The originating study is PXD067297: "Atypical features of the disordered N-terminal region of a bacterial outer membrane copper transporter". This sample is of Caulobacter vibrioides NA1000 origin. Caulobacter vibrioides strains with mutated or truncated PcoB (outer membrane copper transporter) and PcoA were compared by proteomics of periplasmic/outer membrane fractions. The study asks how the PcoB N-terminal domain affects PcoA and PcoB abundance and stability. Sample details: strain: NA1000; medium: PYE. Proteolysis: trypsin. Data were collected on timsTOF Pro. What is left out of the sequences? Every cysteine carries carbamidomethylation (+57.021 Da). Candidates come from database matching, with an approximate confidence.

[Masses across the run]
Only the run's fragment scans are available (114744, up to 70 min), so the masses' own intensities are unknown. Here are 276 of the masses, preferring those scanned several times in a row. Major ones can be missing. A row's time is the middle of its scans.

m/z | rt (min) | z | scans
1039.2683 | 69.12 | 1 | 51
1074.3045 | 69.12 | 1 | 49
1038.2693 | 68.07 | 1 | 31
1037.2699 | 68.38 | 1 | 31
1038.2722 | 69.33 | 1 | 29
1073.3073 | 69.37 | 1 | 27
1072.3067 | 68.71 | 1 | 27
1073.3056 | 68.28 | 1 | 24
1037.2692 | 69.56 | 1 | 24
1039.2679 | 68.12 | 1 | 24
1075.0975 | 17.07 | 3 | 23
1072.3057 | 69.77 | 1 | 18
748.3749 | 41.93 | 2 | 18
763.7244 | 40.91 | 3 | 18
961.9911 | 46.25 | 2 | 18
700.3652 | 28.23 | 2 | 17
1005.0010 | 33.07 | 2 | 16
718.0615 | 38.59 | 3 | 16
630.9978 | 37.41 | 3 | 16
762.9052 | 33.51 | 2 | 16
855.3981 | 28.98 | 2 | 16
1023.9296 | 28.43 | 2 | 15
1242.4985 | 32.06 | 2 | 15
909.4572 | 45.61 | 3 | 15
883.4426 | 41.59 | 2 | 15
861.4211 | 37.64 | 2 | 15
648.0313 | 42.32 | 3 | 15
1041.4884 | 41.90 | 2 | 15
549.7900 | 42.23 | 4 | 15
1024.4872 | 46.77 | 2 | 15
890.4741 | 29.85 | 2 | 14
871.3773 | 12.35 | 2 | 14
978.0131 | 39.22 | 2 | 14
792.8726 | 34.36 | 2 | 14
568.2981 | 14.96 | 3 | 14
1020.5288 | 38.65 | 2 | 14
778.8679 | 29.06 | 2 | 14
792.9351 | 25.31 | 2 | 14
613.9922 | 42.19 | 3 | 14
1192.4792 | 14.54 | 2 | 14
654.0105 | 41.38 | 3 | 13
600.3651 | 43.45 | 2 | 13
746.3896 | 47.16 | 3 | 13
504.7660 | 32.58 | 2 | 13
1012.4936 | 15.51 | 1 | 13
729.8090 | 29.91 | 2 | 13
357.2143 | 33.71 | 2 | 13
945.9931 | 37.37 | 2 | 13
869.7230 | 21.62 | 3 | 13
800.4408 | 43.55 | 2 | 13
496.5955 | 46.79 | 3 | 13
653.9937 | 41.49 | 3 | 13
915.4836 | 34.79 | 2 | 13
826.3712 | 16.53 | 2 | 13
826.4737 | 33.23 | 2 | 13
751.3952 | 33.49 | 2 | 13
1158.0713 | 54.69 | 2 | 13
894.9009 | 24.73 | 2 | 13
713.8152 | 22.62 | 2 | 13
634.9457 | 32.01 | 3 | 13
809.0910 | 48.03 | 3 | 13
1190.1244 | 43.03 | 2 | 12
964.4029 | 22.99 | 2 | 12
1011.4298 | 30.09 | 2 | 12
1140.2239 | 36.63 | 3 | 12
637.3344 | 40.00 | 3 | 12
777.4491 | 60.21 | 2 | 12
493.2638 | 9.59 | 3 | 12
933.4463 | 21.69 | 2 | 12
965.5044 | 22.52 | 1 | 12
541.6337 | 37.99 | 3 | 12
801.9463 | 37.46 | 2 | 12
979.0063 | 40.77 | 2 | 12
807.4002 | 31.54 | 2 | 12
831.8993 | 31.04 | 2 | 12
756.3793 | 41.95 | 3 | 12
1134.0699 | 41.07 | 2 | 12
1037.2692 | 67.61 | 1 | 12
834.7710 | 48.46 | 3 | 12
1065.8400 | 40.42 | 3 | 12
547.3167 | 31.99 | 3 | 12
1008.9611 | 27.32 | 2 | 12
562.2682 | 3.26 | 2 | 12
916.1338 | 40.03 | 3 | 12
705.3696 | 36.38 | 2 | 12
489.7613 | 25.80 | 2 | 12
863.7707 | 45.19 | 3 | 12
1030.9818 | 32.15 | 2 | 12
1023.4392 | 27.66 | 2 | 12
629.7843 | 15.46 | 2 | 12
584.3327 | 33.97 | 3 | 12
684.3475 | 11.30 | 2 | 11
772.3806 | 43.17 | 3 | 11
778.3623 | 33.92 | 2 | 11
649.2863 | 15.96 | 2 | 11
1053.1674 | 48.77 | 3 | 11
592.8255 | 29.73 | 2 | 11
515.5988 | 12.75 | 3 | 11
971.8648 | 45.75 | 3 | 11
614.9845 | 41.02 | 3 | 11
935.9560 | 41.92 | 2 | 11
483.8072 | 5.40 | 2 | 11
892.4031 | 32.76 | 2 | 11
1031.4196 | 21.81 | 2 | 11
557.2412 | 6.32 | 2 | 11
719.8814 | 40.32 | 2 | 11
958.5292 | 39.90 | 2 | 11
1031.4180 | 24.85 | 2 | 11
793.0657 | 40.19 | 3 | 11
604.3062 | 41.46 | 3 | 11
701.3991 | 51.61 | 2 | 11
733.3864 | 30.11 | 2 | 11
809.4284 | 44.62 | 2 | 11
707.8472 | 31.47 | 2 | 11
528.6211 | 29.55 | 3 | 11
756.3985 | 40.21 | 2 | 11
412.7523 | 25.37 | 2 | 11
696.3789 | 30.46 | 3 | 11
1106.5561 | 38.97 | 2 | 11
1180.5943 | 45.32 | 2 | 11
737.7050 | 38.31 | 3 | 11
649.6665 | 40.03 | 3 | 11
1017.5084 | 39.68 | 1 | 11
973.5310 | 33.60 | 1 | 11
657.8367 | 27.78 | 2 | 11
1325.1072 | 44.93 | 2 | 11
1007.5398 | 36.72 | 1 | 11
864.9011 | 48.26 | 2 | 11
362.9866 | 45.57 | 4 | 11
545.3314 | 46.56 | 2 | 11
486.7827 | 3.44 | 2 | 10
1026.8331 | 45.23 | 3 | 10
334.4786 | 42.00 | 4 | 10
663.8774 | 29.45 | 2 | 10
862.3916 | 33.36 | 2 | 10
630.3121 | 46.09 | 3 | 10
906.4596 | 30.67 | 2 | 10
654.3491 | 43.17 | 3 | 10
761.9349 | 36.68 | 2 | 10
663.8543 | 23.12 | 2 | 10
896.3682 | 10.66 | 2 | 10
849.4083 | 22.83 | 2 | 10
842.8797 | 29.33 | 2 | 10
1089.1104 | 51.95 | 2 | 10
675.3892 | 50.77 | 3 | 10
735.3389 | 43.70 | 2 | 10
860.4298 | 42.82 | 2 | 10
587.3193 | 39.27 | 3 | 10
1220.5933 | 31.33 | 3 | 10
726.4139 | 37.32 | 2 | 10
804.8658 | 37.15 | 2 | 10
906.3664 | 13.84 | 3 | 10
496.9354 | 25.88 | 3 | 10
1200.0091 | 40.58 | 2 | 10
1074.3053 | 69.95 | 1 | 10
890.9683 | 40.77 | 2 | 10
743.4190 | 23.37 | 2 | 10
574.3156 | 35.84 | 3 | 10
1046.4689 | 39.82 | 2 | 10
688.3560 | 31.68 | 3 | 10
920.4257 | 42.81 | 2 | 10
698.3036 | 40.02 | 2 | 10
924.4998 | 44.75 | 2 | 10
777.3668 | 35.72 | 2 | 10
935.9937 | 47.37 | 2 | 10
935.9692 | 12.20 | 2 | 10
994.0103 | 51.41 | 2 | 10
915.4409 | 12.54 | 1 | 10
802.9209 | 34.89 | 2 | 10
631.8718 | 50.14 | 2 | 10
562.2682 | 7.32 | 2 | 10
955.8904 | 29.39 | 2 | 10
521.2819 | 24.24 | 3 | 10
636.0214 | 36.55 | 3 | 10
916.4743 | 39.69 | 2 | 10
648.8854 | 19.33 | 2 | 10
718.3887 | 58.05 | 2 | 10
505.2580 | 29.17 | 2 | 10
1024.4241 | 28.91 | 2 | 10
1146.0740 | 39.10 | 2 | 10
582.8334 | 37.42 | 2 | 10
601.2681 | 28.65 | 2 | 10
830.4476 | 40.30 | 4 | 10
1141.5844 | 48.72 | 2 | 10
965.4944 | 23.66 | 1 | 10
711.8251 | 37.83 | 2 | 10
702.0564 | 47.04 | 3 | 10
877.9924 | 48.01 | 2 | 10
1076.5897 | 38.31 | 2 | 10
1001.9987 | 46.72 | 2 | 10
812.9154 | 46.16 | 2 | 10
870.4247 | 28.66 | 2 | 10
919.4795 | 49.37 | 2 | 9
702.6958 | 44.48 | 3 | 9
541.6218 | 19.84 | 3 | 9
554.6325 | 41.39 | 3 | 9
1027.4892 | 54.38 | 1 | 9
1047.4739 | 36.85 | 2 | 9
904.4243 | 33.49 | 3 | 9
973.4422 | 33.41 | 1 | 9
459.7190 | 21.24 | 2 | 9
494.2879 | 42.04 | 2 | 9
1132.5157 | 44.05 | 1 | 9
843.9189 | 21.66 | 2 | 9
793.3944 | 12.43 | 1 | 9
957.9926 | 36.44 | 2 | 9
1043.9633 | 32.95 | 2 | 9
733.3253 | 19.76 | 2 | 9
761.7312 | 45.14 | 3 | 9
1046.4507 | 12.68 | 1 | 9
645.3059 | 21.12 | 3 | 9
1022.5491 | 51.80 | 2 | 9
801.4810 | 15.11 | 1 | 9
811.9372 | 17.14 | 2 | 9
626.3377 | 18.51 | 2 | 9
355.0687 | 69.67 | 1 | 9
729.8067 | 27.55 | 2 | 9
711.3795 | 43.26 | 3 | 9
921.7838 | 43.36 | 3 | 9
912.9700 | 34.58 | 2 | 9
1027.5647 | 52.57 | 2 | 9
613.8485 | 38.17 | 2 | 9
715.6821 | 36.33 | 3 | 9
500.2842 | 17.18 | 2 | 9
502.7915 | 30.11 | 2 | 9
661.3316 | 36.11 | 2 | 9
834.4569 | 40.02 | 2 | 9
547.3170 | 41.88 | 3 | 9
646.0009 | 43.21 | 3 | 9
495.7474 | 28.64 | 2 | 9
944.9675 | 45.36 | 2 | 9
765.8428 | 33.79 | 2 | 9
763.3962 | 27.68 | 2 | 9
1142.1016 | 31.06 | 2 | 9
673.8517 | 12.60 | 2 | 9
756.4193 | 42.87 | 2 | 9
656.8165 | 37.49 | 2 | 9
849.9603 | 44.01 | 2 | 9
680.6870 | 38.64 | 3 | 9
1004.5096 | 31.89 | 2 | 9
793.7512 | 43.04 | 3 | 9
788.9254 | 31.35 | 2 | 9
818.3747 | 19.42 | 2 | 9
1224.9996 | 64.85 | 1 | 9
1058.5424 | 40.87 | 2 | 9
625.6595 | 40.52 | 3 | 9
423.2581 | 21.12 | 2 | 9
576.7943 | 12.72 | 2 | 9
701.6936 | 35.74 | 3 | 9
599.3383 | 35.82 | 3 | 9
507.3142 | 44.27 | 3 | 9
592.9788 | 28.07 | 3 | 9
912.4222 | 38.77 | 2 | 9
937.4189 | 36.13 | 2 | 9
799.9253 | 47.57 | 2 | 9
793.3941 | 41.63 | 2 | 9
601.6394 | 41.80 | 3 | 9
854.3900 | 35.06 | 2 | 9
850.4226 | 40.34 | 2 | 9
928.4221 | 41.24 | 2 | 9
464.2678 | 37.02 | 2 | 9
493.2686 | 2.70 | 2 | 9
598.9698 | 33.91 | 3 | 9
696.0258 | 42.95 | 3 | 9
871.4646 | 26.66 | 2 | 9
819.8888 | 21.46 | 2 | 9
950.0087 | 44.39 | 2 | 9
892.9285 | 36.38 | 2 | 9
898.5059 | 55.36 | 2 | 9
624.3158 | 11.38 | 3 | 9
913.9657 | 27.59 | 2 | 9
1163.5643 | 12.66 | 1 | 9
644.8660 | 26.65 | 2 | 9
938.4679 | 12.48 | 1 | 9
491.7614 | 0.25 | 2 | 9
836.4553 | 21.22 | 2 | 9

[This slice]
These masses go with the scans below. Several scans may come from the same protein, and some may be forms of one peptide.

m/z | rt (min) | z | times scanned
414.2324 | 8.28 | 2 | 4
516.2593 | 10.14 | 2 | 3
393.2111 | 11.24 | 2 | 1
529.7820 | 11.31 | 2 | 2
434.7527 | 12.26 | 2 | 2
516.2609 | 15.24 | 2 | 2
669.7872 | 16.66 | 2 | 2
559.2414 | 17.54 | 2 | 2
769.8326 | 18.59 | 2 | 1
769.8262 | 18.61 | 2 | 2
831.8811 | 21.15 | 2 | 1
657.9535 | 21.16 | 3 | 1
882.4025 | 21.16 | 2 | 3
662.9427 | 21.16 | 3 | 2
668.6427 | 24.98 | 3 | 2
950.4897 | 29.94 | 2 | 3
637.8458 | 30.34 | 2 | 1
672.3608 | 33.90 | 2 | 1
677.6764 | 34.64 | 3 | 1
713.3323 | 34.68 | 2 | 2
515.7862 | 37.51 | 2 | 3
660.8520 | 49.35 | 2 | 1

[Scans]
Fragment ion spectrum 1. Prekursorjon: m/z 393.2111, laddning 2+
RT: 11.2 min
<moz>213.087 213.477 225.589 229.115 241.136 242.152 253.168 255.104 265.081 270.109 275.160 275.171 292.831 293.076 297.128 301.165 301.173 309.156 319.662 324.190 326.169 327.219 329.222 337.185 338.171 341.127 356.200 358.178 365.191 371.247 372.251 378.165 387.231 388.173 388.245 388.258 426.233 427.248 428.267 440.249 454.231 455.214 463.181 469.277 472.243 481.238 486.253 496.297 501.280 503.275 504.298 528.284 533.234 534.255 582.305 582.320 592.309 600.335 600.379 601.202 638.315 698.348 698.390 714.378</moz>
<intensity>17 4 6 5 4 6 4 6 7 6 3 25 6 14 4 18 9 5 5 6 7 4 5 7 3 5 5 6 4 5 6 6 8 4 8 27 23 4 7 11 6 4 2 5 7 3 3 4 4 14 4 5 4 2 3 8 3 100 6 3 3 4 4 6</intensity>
Top hit: ANPDLGAK (near certain)
Source protein: TIGR02300 family protein (CCNA_03705, A0A0H3CDT2)
Fragment annotation:
| m/z | ion |
|---|---|
| 600.34 | y6 |
| 388.26 | y4 |
| 275.17 | y3 |
| 582.32 | y6-H2O |
| 326.17 | int PDL |
| 454.23 | int PDLGA |
| 714.38 | y7 |
| 486.25 | y5-NH3 |

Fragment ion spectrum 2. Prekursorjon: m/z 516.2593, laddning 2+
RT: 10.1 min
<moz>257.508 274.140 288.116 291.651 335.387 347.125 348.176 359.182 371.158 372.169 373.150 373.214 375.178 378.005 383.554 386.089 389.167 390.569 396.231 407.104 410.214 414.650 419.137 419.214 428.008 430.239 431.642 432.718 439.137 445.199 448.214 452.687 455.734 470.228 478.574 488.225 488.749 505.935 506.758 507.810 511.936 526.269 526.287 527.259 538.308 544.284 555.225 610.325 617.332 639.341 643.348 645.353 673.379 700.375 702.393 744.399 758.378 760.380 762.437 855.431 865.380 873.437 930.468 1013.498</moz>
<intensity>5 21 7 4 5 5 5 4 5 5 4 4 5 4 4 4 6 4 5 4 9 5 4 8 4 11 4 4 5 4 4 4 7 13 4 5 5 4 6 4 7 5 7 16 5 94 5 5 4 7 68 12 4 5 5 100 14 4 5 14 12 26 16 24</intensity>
Top hit: TGERDAAAIAG (likely)
Source protein: Nitrogen regulatory protein P-II (glnC, A0A0H3C637), if the peptide is right
Fragment annotation:
| m/z | ion |
|---|---|
| 744.40 | y8 |
| 873.44 | y9 |
| 930.47 | y10 |
| 855.43 | y9-H2O |
| 470.23 | b10-NH3^2 |
| 288.12 | b3 |

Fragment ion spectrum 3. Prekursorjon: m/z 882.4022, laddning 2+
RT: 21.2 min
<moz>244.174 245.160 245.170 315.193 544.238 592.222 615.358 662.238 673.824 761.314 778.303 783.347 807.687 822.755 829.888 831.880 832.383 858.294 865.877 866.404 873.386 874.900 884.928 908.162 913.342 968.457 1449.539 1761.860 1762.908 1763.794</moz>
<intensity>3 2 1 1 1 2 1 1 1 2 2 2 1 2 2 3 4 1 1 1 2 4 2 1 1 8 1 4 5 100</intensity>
Top hit: TPDYDADDEKEAVAPK (likely)
Source protein: TIGR02300 family protein (CCNA_03705, A0A0H3CDT2), if the peptide is right
Fragment annotation:
| m/z | ion |
|---|---|
| 1763.79 | precursor |
| 832.38 | y15^2 iso1 |
| 831.88 | y15^2 |
| 592.22 | b5 |
| 873.39 | precursor-H2O^2 |
| 783.35 | y14^2 |
| 778.30 | b7 |

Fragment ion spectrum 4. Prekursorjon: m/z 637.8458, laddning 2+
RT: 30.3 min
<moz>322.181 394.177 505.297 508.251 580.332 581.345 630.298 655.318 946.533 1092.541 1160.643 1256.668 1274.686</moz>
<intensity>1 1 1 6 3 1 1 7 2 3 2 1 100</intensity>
Top hit: DGRPFLITAER (toss-up)
Source protein: LPS export ABC transporter periplasmic protein LptC (CCNA_01226, A0A0H3C7M2), if the peptide is right
Fragment annotation:
| m/z | ion |
|---|---|
| 1274.69 | precursor |
| 580.33 | y10^2 |
| 946.53 | y8 |

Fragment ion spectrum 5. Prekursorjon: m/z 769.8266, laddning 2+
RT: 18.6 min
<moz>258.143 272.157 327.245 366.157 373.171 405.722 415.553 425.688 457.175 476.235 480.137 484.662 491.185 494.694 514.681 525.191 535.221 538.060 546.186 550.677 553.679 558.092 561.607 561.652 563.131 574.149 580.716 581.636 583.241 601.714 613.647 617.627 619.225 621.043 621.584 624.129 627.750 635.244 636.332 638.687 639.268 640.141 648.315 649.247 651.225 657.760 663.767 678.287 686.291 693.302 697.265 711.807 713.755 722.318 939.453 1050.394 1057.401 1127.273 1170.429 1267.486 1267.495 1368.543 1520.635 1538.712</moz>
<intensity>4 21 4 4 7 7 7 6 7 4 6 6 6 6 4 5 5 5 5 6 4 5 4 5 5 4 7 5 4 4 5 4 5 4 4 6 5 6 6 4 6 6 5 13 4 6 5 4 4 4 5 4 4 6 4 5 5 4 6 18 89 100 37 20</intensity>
Top hit: AVTPDYDADDEKEA (toss-up)
Source protein: TIGR02300 family protein (CCNA_03705, A0A0H3CDT2), if the peptide is right
Fragment annotation:
| m/z | ion |
|---|---|
| 1368.54 | y12 |
| 1267.50 | y11 |
| 272.16 | b3 |
| 373.17 | int DEK |
| 476.24 | y4 |

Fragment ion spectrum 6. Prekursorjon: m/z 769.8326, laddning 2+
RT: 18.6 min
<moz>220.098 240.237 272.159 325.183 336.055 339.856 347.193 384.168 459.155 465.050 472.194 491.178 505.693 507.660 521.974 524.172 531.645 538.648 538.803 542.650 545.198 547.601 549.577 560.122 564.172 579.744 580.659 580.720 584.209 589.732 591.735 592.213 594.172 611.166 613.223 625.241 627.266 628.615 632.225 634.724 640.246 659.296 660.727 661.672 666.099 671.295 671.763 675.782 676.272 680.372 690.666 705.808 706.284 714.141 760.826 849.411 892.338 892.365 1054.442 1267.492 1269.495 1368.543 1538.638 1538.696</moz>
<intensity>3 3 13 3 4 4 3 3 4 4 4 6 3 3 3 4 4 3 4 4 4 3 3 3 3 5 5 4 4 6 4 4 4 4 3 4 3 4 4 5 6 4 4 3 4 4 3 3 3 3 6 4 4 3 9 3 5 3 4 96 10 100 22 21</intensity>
Top hit: AVTPDYDADDEKEA (long shot)
Source protein: TIGR02300 family protein (CCNA_03705, A0A0H3CDT2), if the peptide is right
Fragment annotation:
| m/z | ion |
|---|---|
| 1368.54 | y12 |
| 1267.49 | y11 |
| 1538.64 | precursor |
| 272.16 | b3 |
| 760.83 | precursor-H2O^2 |
| 491.18 | int PDYD |
| 625.24 | y11-H2O^2 |
| 706.28 | y6 |
| 675.78 | y12-H2O^2 |
| 892.37 | y8 |
| 347.19 | y3 |
| 676.27 | y12-NH3^2 |

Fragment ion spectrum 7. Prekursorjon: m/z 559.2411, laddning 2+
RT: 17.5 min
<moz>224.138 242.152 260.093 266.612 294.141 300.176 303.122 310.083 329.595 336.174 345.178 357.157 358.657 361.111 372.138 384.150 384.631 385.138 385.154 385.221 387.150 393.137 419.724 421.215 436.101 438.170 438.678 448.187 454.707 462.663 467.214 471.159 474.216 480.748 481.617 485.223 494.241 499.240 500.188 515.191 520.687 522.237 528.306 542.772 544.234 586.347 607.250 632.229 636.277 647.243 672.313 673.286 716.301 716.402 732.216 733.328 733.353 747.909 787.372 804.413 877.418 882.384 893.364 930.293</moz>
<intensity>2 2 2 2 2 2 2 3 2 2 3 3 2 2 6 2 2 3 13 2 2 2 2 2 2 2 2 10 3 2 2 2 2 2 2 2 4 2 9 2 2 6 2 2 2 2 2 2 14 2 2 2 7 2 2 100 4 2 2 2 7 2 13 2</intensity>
Top hit: (-17.03)-QICPNCQSK (near certain)
Source protein: TIGR02300 family protein (CCNA_03705, A0A0H3CDT2)
Fragment annotation:
| m/z | ion |
|---|---|
| 733.33 | y6 |
| 636.28 | y5 |
| 385.15 | b3 |
| 893.36 | y7 |
| 716.30 | y6-NH3 |
| 522.24 | y4 |
| 345.18 | y3-NH3 |
| 357.16 | a3 |
| 358.66 | y6-NH3^2 |
| 438.17 | y7-H2O^2 |
| 438.68 | y7-NH3^2 |

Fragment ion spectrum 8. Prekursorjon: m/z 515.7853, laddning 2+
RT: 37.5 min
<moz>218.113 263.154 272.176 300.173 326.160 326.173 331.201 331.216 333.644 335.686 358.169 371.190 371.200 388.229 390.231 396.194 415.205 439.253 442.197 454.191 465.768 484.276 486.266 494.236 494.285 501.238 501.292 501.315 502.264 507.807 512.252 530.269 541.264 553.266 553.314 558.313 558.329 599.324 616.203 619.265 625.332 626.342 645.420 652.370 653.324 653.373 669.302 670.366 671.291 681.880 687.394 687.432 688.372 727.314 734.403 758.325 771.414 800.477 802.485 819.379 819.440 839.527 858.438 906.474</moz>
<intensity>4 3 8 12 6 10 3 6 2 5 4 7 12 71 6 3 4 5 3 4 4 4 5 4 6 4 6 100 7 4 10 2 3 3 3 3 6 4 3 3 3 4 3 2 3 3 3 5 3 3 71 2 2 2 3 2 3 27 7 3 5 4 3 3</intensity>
Top hit: ETLWIGGVR (near certain)
Source protein: Dihydrolipoamide acetyltransferase component of acetoin cleaving system (CCNA_02478, A0A0H3CC76)
Fragment annotation:
| m/z | ion |
|---|---|
| 501.32 | y5 |
| 687.39 | y6 |
| 388.23 | y4 |
| 800.48 | y7 |
| 371.20 | y4-NH3 |
| 300.17 | int LW |
| 512.25 | b4-H2O |
| 326.17 | b3-H2O |
| 272.18 | int LW-CO |
| 670.37 | y6-NH3 |
| 335.69 | y6-NH3^2 |
| 625.33 | b5-H2O |

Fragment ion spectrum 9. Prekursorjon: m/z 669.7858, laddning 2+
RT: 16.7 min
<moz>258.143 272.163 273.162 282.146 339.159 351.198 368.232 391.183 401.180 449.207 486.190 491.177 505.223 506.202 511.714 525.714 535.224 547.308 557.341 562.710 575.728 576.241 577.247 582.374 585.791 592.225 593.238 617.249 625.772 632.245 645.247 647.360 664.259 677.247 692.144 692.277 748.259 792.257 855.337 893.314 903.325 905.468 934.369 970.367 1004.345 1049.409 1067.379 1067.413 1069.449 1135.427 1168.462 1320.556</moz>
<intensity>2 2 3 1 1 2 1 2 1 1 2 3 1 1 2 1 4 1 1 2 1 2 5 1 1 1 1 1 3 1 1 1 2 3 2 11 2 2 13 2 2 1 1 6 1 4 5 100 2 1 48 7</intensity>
Top hit: AVTPDYDADDEK (near certain)
Source protein: TIGR02300 family protein (CCNA_03705, A0A0H3CDT2)
Fragment annotation:
| m/z | ion |
|---|---|
| 1067.41 | y9 |
| 1168.46 | y10 |
| 855.34 | y7 |
| 692.28 | y6 |
| 970.37 | y8 |
| 577.25 | y5 |
| 1049.41 | y9-H2O |
| 491.18 | int PDYD |
| 351.20 | b4-H2O |
| 272.16 | b3 |
| 258.14 | y2-H2O |
| 391.18 | y3 |
| 506.20 | y4 |
| 575.73 | y10-H2O^2 |

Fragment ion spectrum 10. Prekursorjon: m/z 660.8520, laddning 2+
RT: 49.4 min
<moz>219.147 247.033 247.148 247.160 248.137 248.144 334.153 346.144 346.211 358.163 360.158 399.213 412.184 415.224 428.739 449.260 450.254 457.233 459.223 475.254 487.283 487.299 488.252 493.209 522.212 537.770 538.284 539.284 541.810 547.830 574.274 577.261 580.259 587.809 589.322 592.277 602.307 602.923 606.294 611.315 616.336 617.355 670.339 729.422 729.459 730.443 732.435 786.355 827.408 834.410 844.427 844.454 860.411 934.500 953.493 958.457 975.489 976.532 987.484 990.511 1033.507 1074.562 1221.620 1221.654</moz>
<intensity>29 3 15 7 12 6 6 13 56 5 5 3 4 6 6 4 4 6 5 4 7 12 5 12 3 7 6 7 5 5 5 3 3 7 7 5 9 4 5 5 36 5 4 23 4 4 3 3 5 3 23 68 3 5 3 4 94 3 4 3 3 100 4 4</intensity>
Top hit: VFVMDLEQALR (near certain)
Source protein: Nitrogen regulatory protein P-II (glnC, A0A0H3C637)
Fragment annotation:
| m/z | ion |
|---|---|
| 1074.56 | y9 |
| 975.49 | y8 |
| 844.45 | y7 |
| 346.21 | b3 |
| 616.34 | y5 |
| 219.15 | a2 |
| 729.42 | y6 |
| 247.15 | b2 |
| 346.14 | int VMD |
| 487.30 | y4 |
| 493.21 | int FVMD |
| 602.31 | y10-H2O^2 |
| 488.25 | y8^2 |
| 360.16 | int MDL |
| 611.32 | y10^2 |
| 358.16 | int DLE |
| 592.28 | b5 |
| 574.27 | b5-H2O |
| 958.46 | y8-NH3 |
| 1221.62 | y10 |
| 1033.51 | b9 |
| 834.41 | b7 |

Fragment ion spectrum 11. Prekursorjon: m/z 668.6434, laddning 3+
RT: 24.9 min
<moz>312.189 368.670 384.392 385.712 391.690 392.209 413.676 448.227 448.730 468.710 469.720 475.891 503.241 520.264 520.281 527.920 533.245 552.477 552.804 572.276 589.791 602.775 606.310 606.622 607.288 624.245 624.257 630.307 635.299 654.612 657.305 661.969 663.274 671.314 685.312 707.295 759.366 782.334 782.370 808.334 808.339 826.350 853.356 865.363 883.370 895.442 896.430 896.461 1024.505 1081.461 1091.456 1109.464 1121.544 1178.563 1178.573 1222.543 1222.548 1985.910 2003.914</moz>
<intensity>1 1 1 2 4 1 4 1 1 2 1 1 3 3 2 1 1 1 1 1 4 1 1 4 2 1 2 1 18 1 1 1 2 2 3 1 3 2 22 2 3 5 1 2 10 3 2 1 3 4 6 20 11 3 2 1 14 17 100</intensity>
Top hit: DAHYHTTGPEIFDQTSGK (near certain)
Source protein: Cysteine synthase (CCNA_01493, A0A0H3C9I7)
Fragment annotation:
| m/z | ion |
|---|---|
| 2003.91 | precursor |
| 782.37 | y7 |
| 1109.46 | b10 |
| 635.30 | y6 |
| 1222.55 | b11 |
| 1121.54 | y10 |
| 883.37 | b8 |
| 1091.46 | b10-H2O |
| 826.35 | b7 |
| 391.69 | y7^2 |
| 589.79 | y11^2 |
| 413.68 | b7^2 |
| 606.62 | y16^3 |
| 808.34 | b7-H2O |
| 520.26 | y5 |
| 895.44 | y8 |
| 759.37 | y14^2 |
| 1024.51 | y9 |
| 503.24 | y5-NH3 |
| 685.31 | b12^2 |
| 1178.57 | y11 |
| 624.26 | b5 |
| 865.36 | b8-H2O |
| 392.21 | y4 |
| 707.30 | b6-H2O |
| 602.78 | b11-H2O^2 |
| 448.23 | y8^2 |

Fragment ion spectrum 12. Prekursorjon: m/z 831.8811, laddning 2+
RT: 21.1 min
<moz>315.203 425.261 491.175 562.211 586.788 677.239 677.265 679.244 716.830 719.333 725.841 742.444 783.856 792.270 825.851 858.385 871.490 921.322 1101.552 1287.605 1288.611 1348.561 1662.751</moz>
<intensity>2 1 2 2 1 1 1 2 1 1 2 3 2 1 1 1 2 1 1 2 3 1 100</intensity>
Top hit: PDYDADDEKEAVAPK (near certain)
Source protein: TIGR02300 family protein (CCNA_03705, A0A0H3CDT2)
Fragment annotation:
| m/z | ion |
|---|---|
| 1662.75 | precursor |
| 742.44 | y7 |
| 1288.61 | y12 iso1 |
| 725.84 | y13^2 |
| 491.18 | b4 |
| 1287.61 | y12 |
| 315.20 | y3 |
| 871.49 | y8 |
| 562.21 | b5 |
| 921.32 | b8 |
| 677.24 | b6 |
| 1348.56 | b12 |
| 716.83 | y13-H2O^2 |
| 586.79 | y11^2 |
| 792.27 | b7 |
| 1101.55 | y10 |

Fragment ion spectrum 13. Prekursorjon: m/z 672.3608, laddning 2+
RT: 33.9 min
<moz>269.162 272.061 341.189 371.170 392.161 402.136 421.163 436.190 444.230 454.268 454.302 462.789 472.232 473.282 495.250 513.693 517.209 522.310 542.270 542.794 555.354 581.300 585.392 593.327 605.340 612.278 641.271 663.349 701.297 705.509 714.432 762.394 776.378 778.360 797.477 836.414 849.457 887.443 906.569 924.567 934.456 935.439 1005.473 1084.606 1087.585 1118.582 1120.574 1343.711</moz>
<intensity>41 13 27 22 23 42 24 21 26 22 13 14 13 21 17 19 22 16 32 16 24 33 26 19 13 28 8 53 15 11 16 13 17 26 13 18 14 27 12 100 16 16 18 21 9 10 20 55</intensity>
Top hit: SATCPILFIHGK (near certain)
Source protein: Dihydrolipoamide acetyltransferase component of acetoin cleaving system (CCNA_02478, A0A0H3CC76)
Fragment annotation:
| m/z | ion |
|---|---|
| 924.57 | y8 |
| 1343.71 | precursor |
| 663.35 | precursor-H2O^2 |
| 612.28 | b6-H2O |
| 341.19 | y3 |
| 454.27 | y4 |
| 517.21 | b5 |
| 1084.61 | y9 |
| 593.33 | y10^2 |
| 542.79 | y9^2 |
| 714.43 | y6 |
| 462.79 | y8^2 |

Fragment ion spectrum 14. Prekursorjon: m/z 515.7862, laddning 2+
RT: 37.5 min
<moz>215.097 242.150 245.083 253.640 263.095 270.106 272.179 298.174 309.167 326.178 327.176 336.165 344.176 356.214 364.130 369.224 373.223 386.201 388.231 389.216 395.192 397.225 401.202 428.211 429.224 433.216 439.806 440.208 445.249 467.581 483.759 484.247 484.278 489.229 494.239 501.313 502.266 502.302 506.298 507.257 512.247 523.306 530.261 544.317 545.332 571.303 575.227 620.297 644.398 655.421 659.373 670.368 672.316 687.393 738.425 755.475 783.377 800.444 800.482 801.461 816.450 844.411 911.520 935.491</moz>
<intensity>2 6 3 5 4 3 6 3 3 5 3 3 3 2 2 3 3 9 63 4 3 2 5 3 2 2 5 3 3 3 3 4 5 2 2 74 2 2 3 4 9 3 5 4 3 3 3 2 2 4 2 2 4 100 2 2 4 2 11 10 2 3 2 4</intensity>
The same precursor as scan 8 and at about the same time. Shared peaks include that scan's y4, y5, y6 and y7.
Top hit: ETLWIGGVR (near certain)
Source protein: Dihydrolipoamide acetyltransferase component of acetoin cleaving system (CCNA_02478, A0A0H3CC76)
Fragment annotation:
| m/z | ion |
|---|---|
| 687.39 | y6 |
| 501.31 | y5 |
| 388.23 | y4 |
| 800.48 | y7 |
| 512.25 | b4-H2O |
| 530.26 | b4 |
| 670.37 | y6-NH3 |
| 502.27 | a4 |

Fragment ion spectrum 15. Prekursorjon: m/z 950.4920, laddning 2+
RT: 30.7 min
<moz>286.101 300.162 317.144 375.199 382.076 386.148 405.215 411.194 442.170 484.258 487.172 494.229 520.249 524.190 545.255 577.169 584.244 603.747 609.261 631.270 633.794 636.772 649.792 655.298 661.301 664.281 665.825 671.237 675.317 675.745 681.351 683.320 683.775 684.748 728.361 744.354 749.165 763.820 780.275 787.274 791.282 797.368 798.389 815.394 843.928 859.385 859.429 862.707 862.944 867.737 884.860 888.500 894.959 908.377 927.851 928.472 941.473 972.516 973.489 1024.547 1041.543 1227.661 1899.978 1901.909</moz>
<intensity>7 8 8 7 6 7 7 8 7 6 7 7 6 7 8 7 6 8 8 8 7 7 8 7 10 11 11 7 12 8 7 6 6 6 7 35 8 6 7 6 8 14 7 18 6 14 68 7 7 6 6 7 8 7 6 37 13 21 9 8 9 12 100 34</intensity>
Top hit: LTQSDGAAAILPSQTAAER (very likely)
Source protein: LPS export ABC transporter periplasmic protein LptC (CCNA_01226, A0A0H3C7M2)
Fragment annotation:
| m/z | ion |
|---|---|
| 1899.98 | precursor |
| 859.43 | y8 |
| 928.47 | b10 |
| 744.35 | b8 |
| 972.52 | y9 |
| 815.39 | b9 |
| 797.37 | b9-H2O |
| 941.47 | precursor-H2O^2 |
| 1227.66 | y12 |
| 1041.54 | b11 |
| 1024.55 | b11-NH3 |
| 317.14 | int TQS |
| 545.26 | b5 |
| 375.20 | y3 |
| 655.30 | b7-H2O |

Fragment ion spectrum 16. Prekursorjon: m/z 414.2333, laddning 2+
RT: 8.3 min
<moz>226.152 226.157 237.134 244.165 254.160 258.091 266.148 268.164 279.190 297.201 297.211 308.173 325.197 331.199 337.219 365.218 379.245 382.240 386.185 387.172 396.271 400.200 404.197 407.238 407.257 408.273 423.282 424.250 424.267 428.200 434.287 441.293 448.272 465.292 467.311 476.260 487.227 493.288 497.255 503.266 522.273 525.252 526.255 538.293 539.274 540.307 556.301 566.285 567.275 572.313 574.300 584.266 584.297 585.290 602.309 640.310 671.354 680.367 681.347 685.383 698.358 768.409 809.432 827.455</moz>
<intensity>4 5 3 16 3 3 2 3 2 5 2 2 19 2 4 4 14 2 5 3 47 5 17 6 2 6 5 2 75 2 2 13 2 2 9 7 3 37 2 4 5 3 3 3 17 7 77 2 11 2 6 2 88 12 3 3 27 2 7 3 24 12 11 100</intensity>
Top hit: RPAVCPK (near certain)
Source protein: TIGR02300 family protein (CCNA_03705, A0A0H3CDT2)
Fragment annotation:
| m/z | ion |
|---|---|
| 827.46 | precursor |
| 584.30 | b5 |
| 556.30 | a5 |
| 424.27 | b4 |
| 396.27 | a4 |
| 671.35 | y6 |
| 325.20 | b3 |
| 404.20 | y3 |
| 244.17 | y2 |
| 567.28 | b5-NH3 |
| 681.35 | b6 |
| 574.30 | y5 |
| 407.24 | b4-NH3 |
| 297.20 | a3 |
| 386.19 | y3-H2O |
| 503.27 | y4 |
| 254.16 | b2 |
| 237.13 | b2-NH3 |
| 525.25 | int PAVCP |
| 268.16 | int PAV |
| 387.17 | y3-NH3 |
| 308.17 | b3-NH3 |
| 566.29 | b5-H2O |

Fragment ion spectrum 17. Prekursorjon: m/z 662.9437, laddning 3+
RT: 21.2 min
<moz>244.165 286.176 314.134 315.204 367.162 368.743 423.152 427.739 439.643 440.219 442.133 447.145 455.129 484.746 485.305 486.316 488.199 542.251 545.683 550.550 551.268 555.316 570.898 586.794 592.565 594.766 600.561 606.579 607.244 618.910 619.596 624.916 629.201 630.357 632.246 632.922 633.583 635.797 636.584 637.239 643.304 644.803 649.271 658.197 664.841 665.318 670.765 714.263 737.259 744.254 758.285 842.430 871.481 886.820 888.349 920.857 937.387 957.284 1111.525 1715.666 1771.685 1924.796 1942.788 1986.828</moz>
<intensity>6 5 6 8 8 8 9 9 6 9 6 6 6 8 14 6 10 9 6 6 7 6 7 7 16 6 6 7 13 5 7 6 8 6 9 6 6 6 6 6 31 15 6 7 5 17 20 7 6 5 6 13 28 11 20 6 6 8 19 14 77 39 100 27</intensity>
Top hit: AVTPDYDADDEKEAVAPK plus an iron(III) ion in place of three protons (+52.911 Da), site not determined (toss-up)
Source protein: TIGR02300 family protein (CCNA_03705, A0A0H3CDT2), if the peptide is right
Fragment annotation:
| m/z | ion |
|---|---|
| 871.48 | y8 |
| 485.31 | y5 |
| 1715.67 | y15 |
| 427.74 | y8-NH3^2 |
| 315.20 | y3 |
| 551.27 | y10^2 |
| 586.79 | y11^2 |
| 920.86 | b17^2 |
| 244.17 | y2 |
| 635.80 | y12-NH3^2 |

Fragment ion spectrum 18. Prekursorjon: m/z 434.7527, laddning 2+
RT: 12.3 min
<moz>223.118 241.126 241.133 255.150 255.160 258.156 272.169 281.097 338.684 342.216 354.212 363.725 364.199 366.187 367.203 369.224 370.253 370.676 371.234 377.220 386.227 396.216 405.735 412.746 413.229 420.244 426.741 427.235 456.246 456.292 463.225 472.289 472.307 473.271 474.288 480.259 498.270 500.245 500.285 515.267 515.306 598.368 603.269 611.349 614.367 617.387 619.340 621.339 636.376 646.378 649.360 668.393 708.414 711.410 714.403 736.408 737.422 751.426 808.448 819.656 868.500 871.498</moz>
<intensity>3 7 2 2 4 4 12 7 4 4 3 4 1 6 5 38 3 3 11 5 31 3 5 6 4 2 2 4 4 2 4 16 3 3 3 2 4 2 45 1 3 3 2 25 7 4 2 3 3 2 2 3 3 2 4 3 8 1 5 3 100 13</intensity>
Top hit: TRLEPRP (near certain)
Source protein: LPS export ABC transporter periplasmic protein LptC (CCNA_01226, A0A0H3C7M2)
Fragment annotation:
| m/z | ion |
|---|---|
| 868.50 | precursor |
| 500.29 | b4 |
| 369.22 | y3 |
| 611.35 | y5 |
| 472.29 | a4 |
| 272.17 | y2 |
| 371.23 | b3 |
| 241.13 | y4-NH3^2 |
| 377.22 | b6^2 |
| 498.27 | y4 |
| 258.16 | b2 |
| 736.41 | b6-NH3 |
| 354.21 | b3-NH3 |
| 480.26 | y4-H2O |
| 255.15 | y2-NH3 |
| 241.13 | b2-NH3 |

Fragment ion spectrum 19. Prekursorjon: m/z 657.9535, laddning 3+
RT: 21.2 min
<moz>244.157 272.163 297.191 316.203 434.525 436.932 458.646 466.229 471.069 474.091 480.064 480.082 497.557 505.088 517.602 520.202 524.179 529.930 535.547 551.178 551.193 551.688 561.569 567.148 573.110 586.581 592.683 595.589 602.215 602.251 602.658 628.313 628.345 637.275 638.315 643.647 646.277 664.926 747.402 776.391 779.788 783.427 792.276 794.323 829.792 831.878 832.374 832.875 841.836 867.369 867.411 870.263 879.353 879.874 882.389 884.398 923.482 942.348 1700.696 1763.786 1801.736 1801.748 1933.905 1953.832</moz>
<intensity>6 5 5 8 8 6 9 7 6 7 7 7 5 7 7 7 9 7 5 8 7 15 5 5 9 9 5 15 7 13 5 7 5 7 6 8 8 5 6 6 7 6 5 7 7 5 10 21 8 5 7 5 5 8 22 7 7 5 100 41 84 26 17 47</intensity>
Top hit: not identified

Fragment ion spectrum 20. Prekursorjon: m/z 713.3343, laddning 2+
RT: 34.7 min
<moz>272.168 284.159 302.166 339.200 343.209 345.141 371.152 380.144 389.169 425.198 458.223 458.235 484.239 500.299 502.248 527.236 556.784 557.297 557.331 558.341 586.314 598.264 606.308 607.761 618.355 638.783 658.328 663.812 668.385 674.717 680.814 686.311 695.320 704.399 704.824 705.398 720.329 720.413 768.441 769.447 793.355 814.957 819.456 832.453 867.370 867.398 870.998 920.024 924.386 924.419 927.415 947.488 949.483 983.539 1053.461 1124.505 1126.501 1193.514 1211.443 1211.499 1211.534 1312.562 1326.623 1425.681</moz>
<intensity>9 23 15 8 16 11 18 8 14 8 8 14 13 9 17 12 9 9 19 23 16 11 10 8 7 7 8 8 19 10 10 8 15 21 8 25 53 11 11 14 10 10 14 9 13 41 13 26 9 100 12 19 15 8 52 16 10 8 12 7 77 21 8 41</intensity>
Top hit: ITSAEGFDFDAPR (near certain)
Source protein: LPS export ABC transporter periplasmic protein LptC (CCNA_01226, A0A0H3C7M2)
Fragment annotation:
| m/z | ion |
|---|---|
| 924.42 | y8 |
| 1211.53 | y11 |
| 720.33 | y6 |
| 1053.46 | y9 |
| 867.40 | y7 |
| 284.16 | b3-H2O |
| 1312.56 | y12 |
| 502.25 | b5 |
| 1124.51 | y10 |
| 343.21 | y3 |
| 302.17 | b3 |
| 389.17 | int TSAE |
| 458.24 | y4 |
| 484.24 | b5-H2O |
| 527.24 | y9^2 |
| 345.14 | int SAEG |
| 272.17 | y2 |
| 1193.51 | y11-H2O |
| 425.20 | y7-H2O^2 |
| 704.82 | precursor-NH3^2 |
Further peaks fit a co-eluting peptide: VTDYDQFPALEK, 2+, precursor 713.34. Ions: y5 557.33, y6 704.40, y7 832.45, y11 1326.62

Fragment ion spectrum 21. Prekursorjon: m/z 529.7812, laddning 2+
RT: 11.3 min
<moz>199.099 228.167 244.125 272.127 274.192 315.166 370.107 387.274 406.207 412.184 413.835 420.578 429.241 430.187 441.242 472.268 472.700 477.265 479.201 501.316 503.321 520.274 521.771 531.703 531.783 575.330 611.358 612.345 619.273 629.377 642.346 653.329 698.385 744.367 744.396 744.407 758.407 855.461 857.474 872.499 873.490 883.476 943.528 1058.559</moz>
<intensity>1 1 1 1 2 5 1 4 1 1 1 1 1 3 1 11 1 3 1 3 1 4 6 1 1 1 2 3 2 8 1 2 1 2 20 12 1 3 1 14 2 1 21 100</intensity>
Top hit: DAKDQNIVR (near certain)
Source protein: LPS export ABC transporter periplasmic protein LptC (CCNA_01226, A0A0H3C7M2)
Fragment annotation:
| m/z | ion |
|---|---|
| 1058.56 | precursor |
| 943.53 | y8 |
| 744.40 | y6 |
| 872.50 | y7 |
| 472.27 | y8^2 |
| 629.38 | y5 |
| 315.17 | b3 |
| 387.27 | y3 |
| 612.35 | y5-NH3 |
| 855.46 | y7-NH3 |
| 430.19 | b4 |
| 501.32 | y4 |
| 274.19 | y2 |
| 412.18 | b4-H2O |

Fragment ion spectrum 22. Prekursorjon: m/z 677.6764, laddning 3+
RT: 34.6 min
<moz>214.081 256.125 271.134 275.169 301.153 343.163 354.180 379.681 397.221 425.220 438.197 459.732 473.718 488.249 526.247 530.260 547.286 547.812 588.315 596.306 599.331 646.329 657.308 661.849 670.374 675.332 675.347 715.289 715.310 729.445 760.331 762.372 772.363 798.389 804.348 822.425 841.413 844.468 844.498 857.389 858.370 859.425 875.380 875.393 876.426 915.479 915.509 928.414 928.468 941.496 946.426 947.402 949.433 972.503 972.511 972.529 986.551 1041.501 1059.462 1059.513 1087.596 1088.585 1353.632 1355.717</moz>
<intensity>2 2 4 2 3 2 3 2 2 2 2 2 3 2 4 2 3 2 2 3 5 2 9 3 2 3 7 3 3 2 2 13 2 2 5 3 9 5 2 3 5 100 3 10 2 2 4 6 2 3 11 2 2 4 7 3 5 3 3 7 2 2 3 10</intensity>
Compared with scan 15, the neutral mass is about 131.04 Da heavier. Recurring here: scan 15's y8 and y9. Moved by the same mass: scan 15's b8 to 875.39 (b9 here), b9 to 946.43 (b10 here), b10 to 1059.51 (b11 here).
Top hit: MLTQSDGAAAILPSQTAAER (very likely)
Source protein: LPS export ABC transporter periplasmic protein LptC (CCNA_01226, A0A0H3C7M2)
Fragment annotation:
| m/z | ion |
|---|---|
| 859.43 | y8 |
| 762.37 | y7 |
| 946.43 | b10 |
| 875.39 | b9 |
| 1355.72 | y14 |
| 841.41 | y8-H2O |
| 675.35 | y6 |
| 1059.51 | b11 |
| 972.51 | y9 |
| 928.41 | b10-H2O |
| 858.37 | b9-NH3 |
| 804.35 | b8 |
| 715.31 | b7-H2O |
| 547.29 | y5 |
| 1041.50 | b11-H2O |
| 301.15 | int QTA |
| 857.39 | b9-H2O |
| 941.50 | y19-H2O^2 |
| 530.26 | y5-NH3 |

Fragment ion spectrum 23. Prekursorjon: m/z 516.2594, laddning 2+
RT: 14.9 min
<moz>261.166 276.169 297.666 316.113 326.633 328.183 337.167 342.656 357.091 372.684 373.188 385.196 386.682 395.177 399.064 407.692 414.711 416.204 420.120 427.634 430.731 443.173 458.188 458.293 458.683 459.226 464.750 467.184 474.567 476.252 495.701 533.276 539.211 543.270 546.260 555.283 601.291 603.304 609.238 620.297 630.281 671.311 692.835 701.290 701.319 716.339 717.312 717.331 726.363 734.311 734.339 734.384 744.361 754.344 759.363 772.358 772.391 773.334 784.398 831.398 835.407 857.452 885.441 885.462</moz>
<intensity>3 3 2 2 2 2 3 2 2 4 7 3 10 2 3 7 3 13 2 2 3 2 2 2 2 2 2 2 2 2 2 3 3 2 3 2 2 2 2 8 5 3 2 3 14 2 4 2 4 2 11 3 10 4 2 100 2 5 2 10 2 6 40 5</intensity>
Top hit: TGERDAAAIAG (very likely)
Source protein: Nitrogen regulatory protein P-II (glnC, A0A0H3C637)
Fragment annotation:
| m/z | ion |
|---|---|
| 772.36 | b8 |
| 885.44 | b9 |
| 701.32 | b7 |
| 744.36 | a8 |
| 386.68 | b8^2 |
| 630.28 | b6 |
| 754.34 | b8-H2O |

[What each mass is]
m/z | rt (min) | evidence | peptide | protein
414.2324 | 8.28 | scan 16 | RPAVCPK | TIGR02300 family protein (A0A0H3CDT2)
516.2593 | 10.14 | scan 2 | TGERDAAAIAG (uncertain) | glnC, if the peptide is right
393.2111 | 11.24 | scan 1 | ANPDLGAK | TIGR02300 family protein (A0A0H3CDT2)
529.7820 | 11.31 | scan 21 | DAKDQNIVR | LPS export ABC transporter periplasmic protein LptC (A0A0H3C7M2)
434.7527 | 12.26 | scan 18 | TRLEPRP | LPS export ABC transporter periplasmic protein LptC (A0A0H3C7M2)
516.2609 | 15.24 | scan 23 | TGERDAAAIAG | glnC
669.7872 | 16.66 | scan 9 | AVTPDYDADDEK | TIGR02300 family protein (A0A0H3CDT2)
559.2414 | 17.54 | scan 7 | (-17.03)-QICPNCQSK | TIGR02300 family protein (A0A0H3CDT2)
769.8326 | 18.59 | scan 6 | AVTPDYDADDEKEA (only a guess) | TIGR02300 family protein (A0A0H3CDT2), if the peptide is right
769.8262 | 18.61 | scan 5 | AVTPDYDADDEKEA (only a guess) | TIGR02300 family protein (A0A0H3CDT2), if the peptide is right
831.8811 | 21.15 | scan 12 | PDYDADDEKEAVAPK | TIGR02300 family protein (A0A0H3CDT2)
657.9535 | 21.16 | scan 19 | unknown | -
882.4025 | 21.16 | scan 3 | TPDYDADDEKEAVAPK (uncertain) | TIGR02300 family protein (A0A0H3CDT2), if the peptide is right
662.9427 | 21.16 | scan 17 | AVTPDYDADDEKEAVAPK and an iron(III) ion in place of three protons (+52.911 Da), position not fixed by the fragments (only a guess) | TIGR02300 family protein (A0A0H3CDT2), if the peptide is right
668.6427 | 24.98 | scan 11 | DAHYHTTGPEIFDQTSGK | Cysteine synthase (A0A0H3C9I7)
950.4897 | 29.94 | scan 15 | LTQSDGAAAILPSQTAAER | LPS export ABC transporter periplasmic protein LptC (A0A0H3C7M2)
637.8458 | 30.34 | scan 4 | DGRPFLITAER (uncertain) | LPS export ABC transporter periplasmic protein LptC (A0A0H3C7M2), if the peptide is right
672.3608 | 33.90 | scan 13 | SATCPILFIHGK | Dihydrolipoamide acetyltransferase component of acetoin cleaving system (A0A0H3CC76)
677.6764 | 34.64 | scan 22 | MLTQSDGAAAILPSQTAAER | LPS export ABC transporter periplasmic protein LptC (A0A0H3C7M2)
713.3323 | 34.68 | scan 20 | ITSAEGFDFDAPR | LPS export ABC transporter periplasmic protein LptC (A0A0H3C7M2)
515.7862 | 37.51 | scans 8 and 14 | ETLWIGGVR | Dihydrolipoamide acetyltransferase component of acetoin cleaving system (A0A0H3CC76)
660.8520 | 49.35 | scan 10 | VFVMDLEQALR | glnC

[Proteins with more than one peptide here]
- Scans 1, 7, 9, 12 and 16: 5 peptides of TIGR02300 family protein (CCNA_03705, A0A0H3CDT2). These scans cover residues 2-18, 25-31 and 51-68 of its 156 residues. Scans 3, 5, 6 and 17 may belong here too.
- Scans 8, 13 and 14: 2 peptides of Dihydrolipoamide acetyltransferase component of acetoin cleaving system (CCNA_02478, A0A0H3CC76). These scans cover residues 210-218 and 231-242 of its 300 residues.
- Scans 10 and 23: 2 peptides of Nitrogen regulatory protein P-II (glnC, A0A0H3C637). These scans cover residues 91-101 and 104-114 of its 114 residues. Scan 2 may belong here too.
- Scans 15, 18, 20, 21 and 22: 5 peptides of LPS export ABC transporter periplasmic protein LptC (CCNA_01226, A0A0H3C7M2). These scans cover residues 1-20, 97-105, 145-157 and 204-210 of its 210 residues. Scan 4 may belong here too.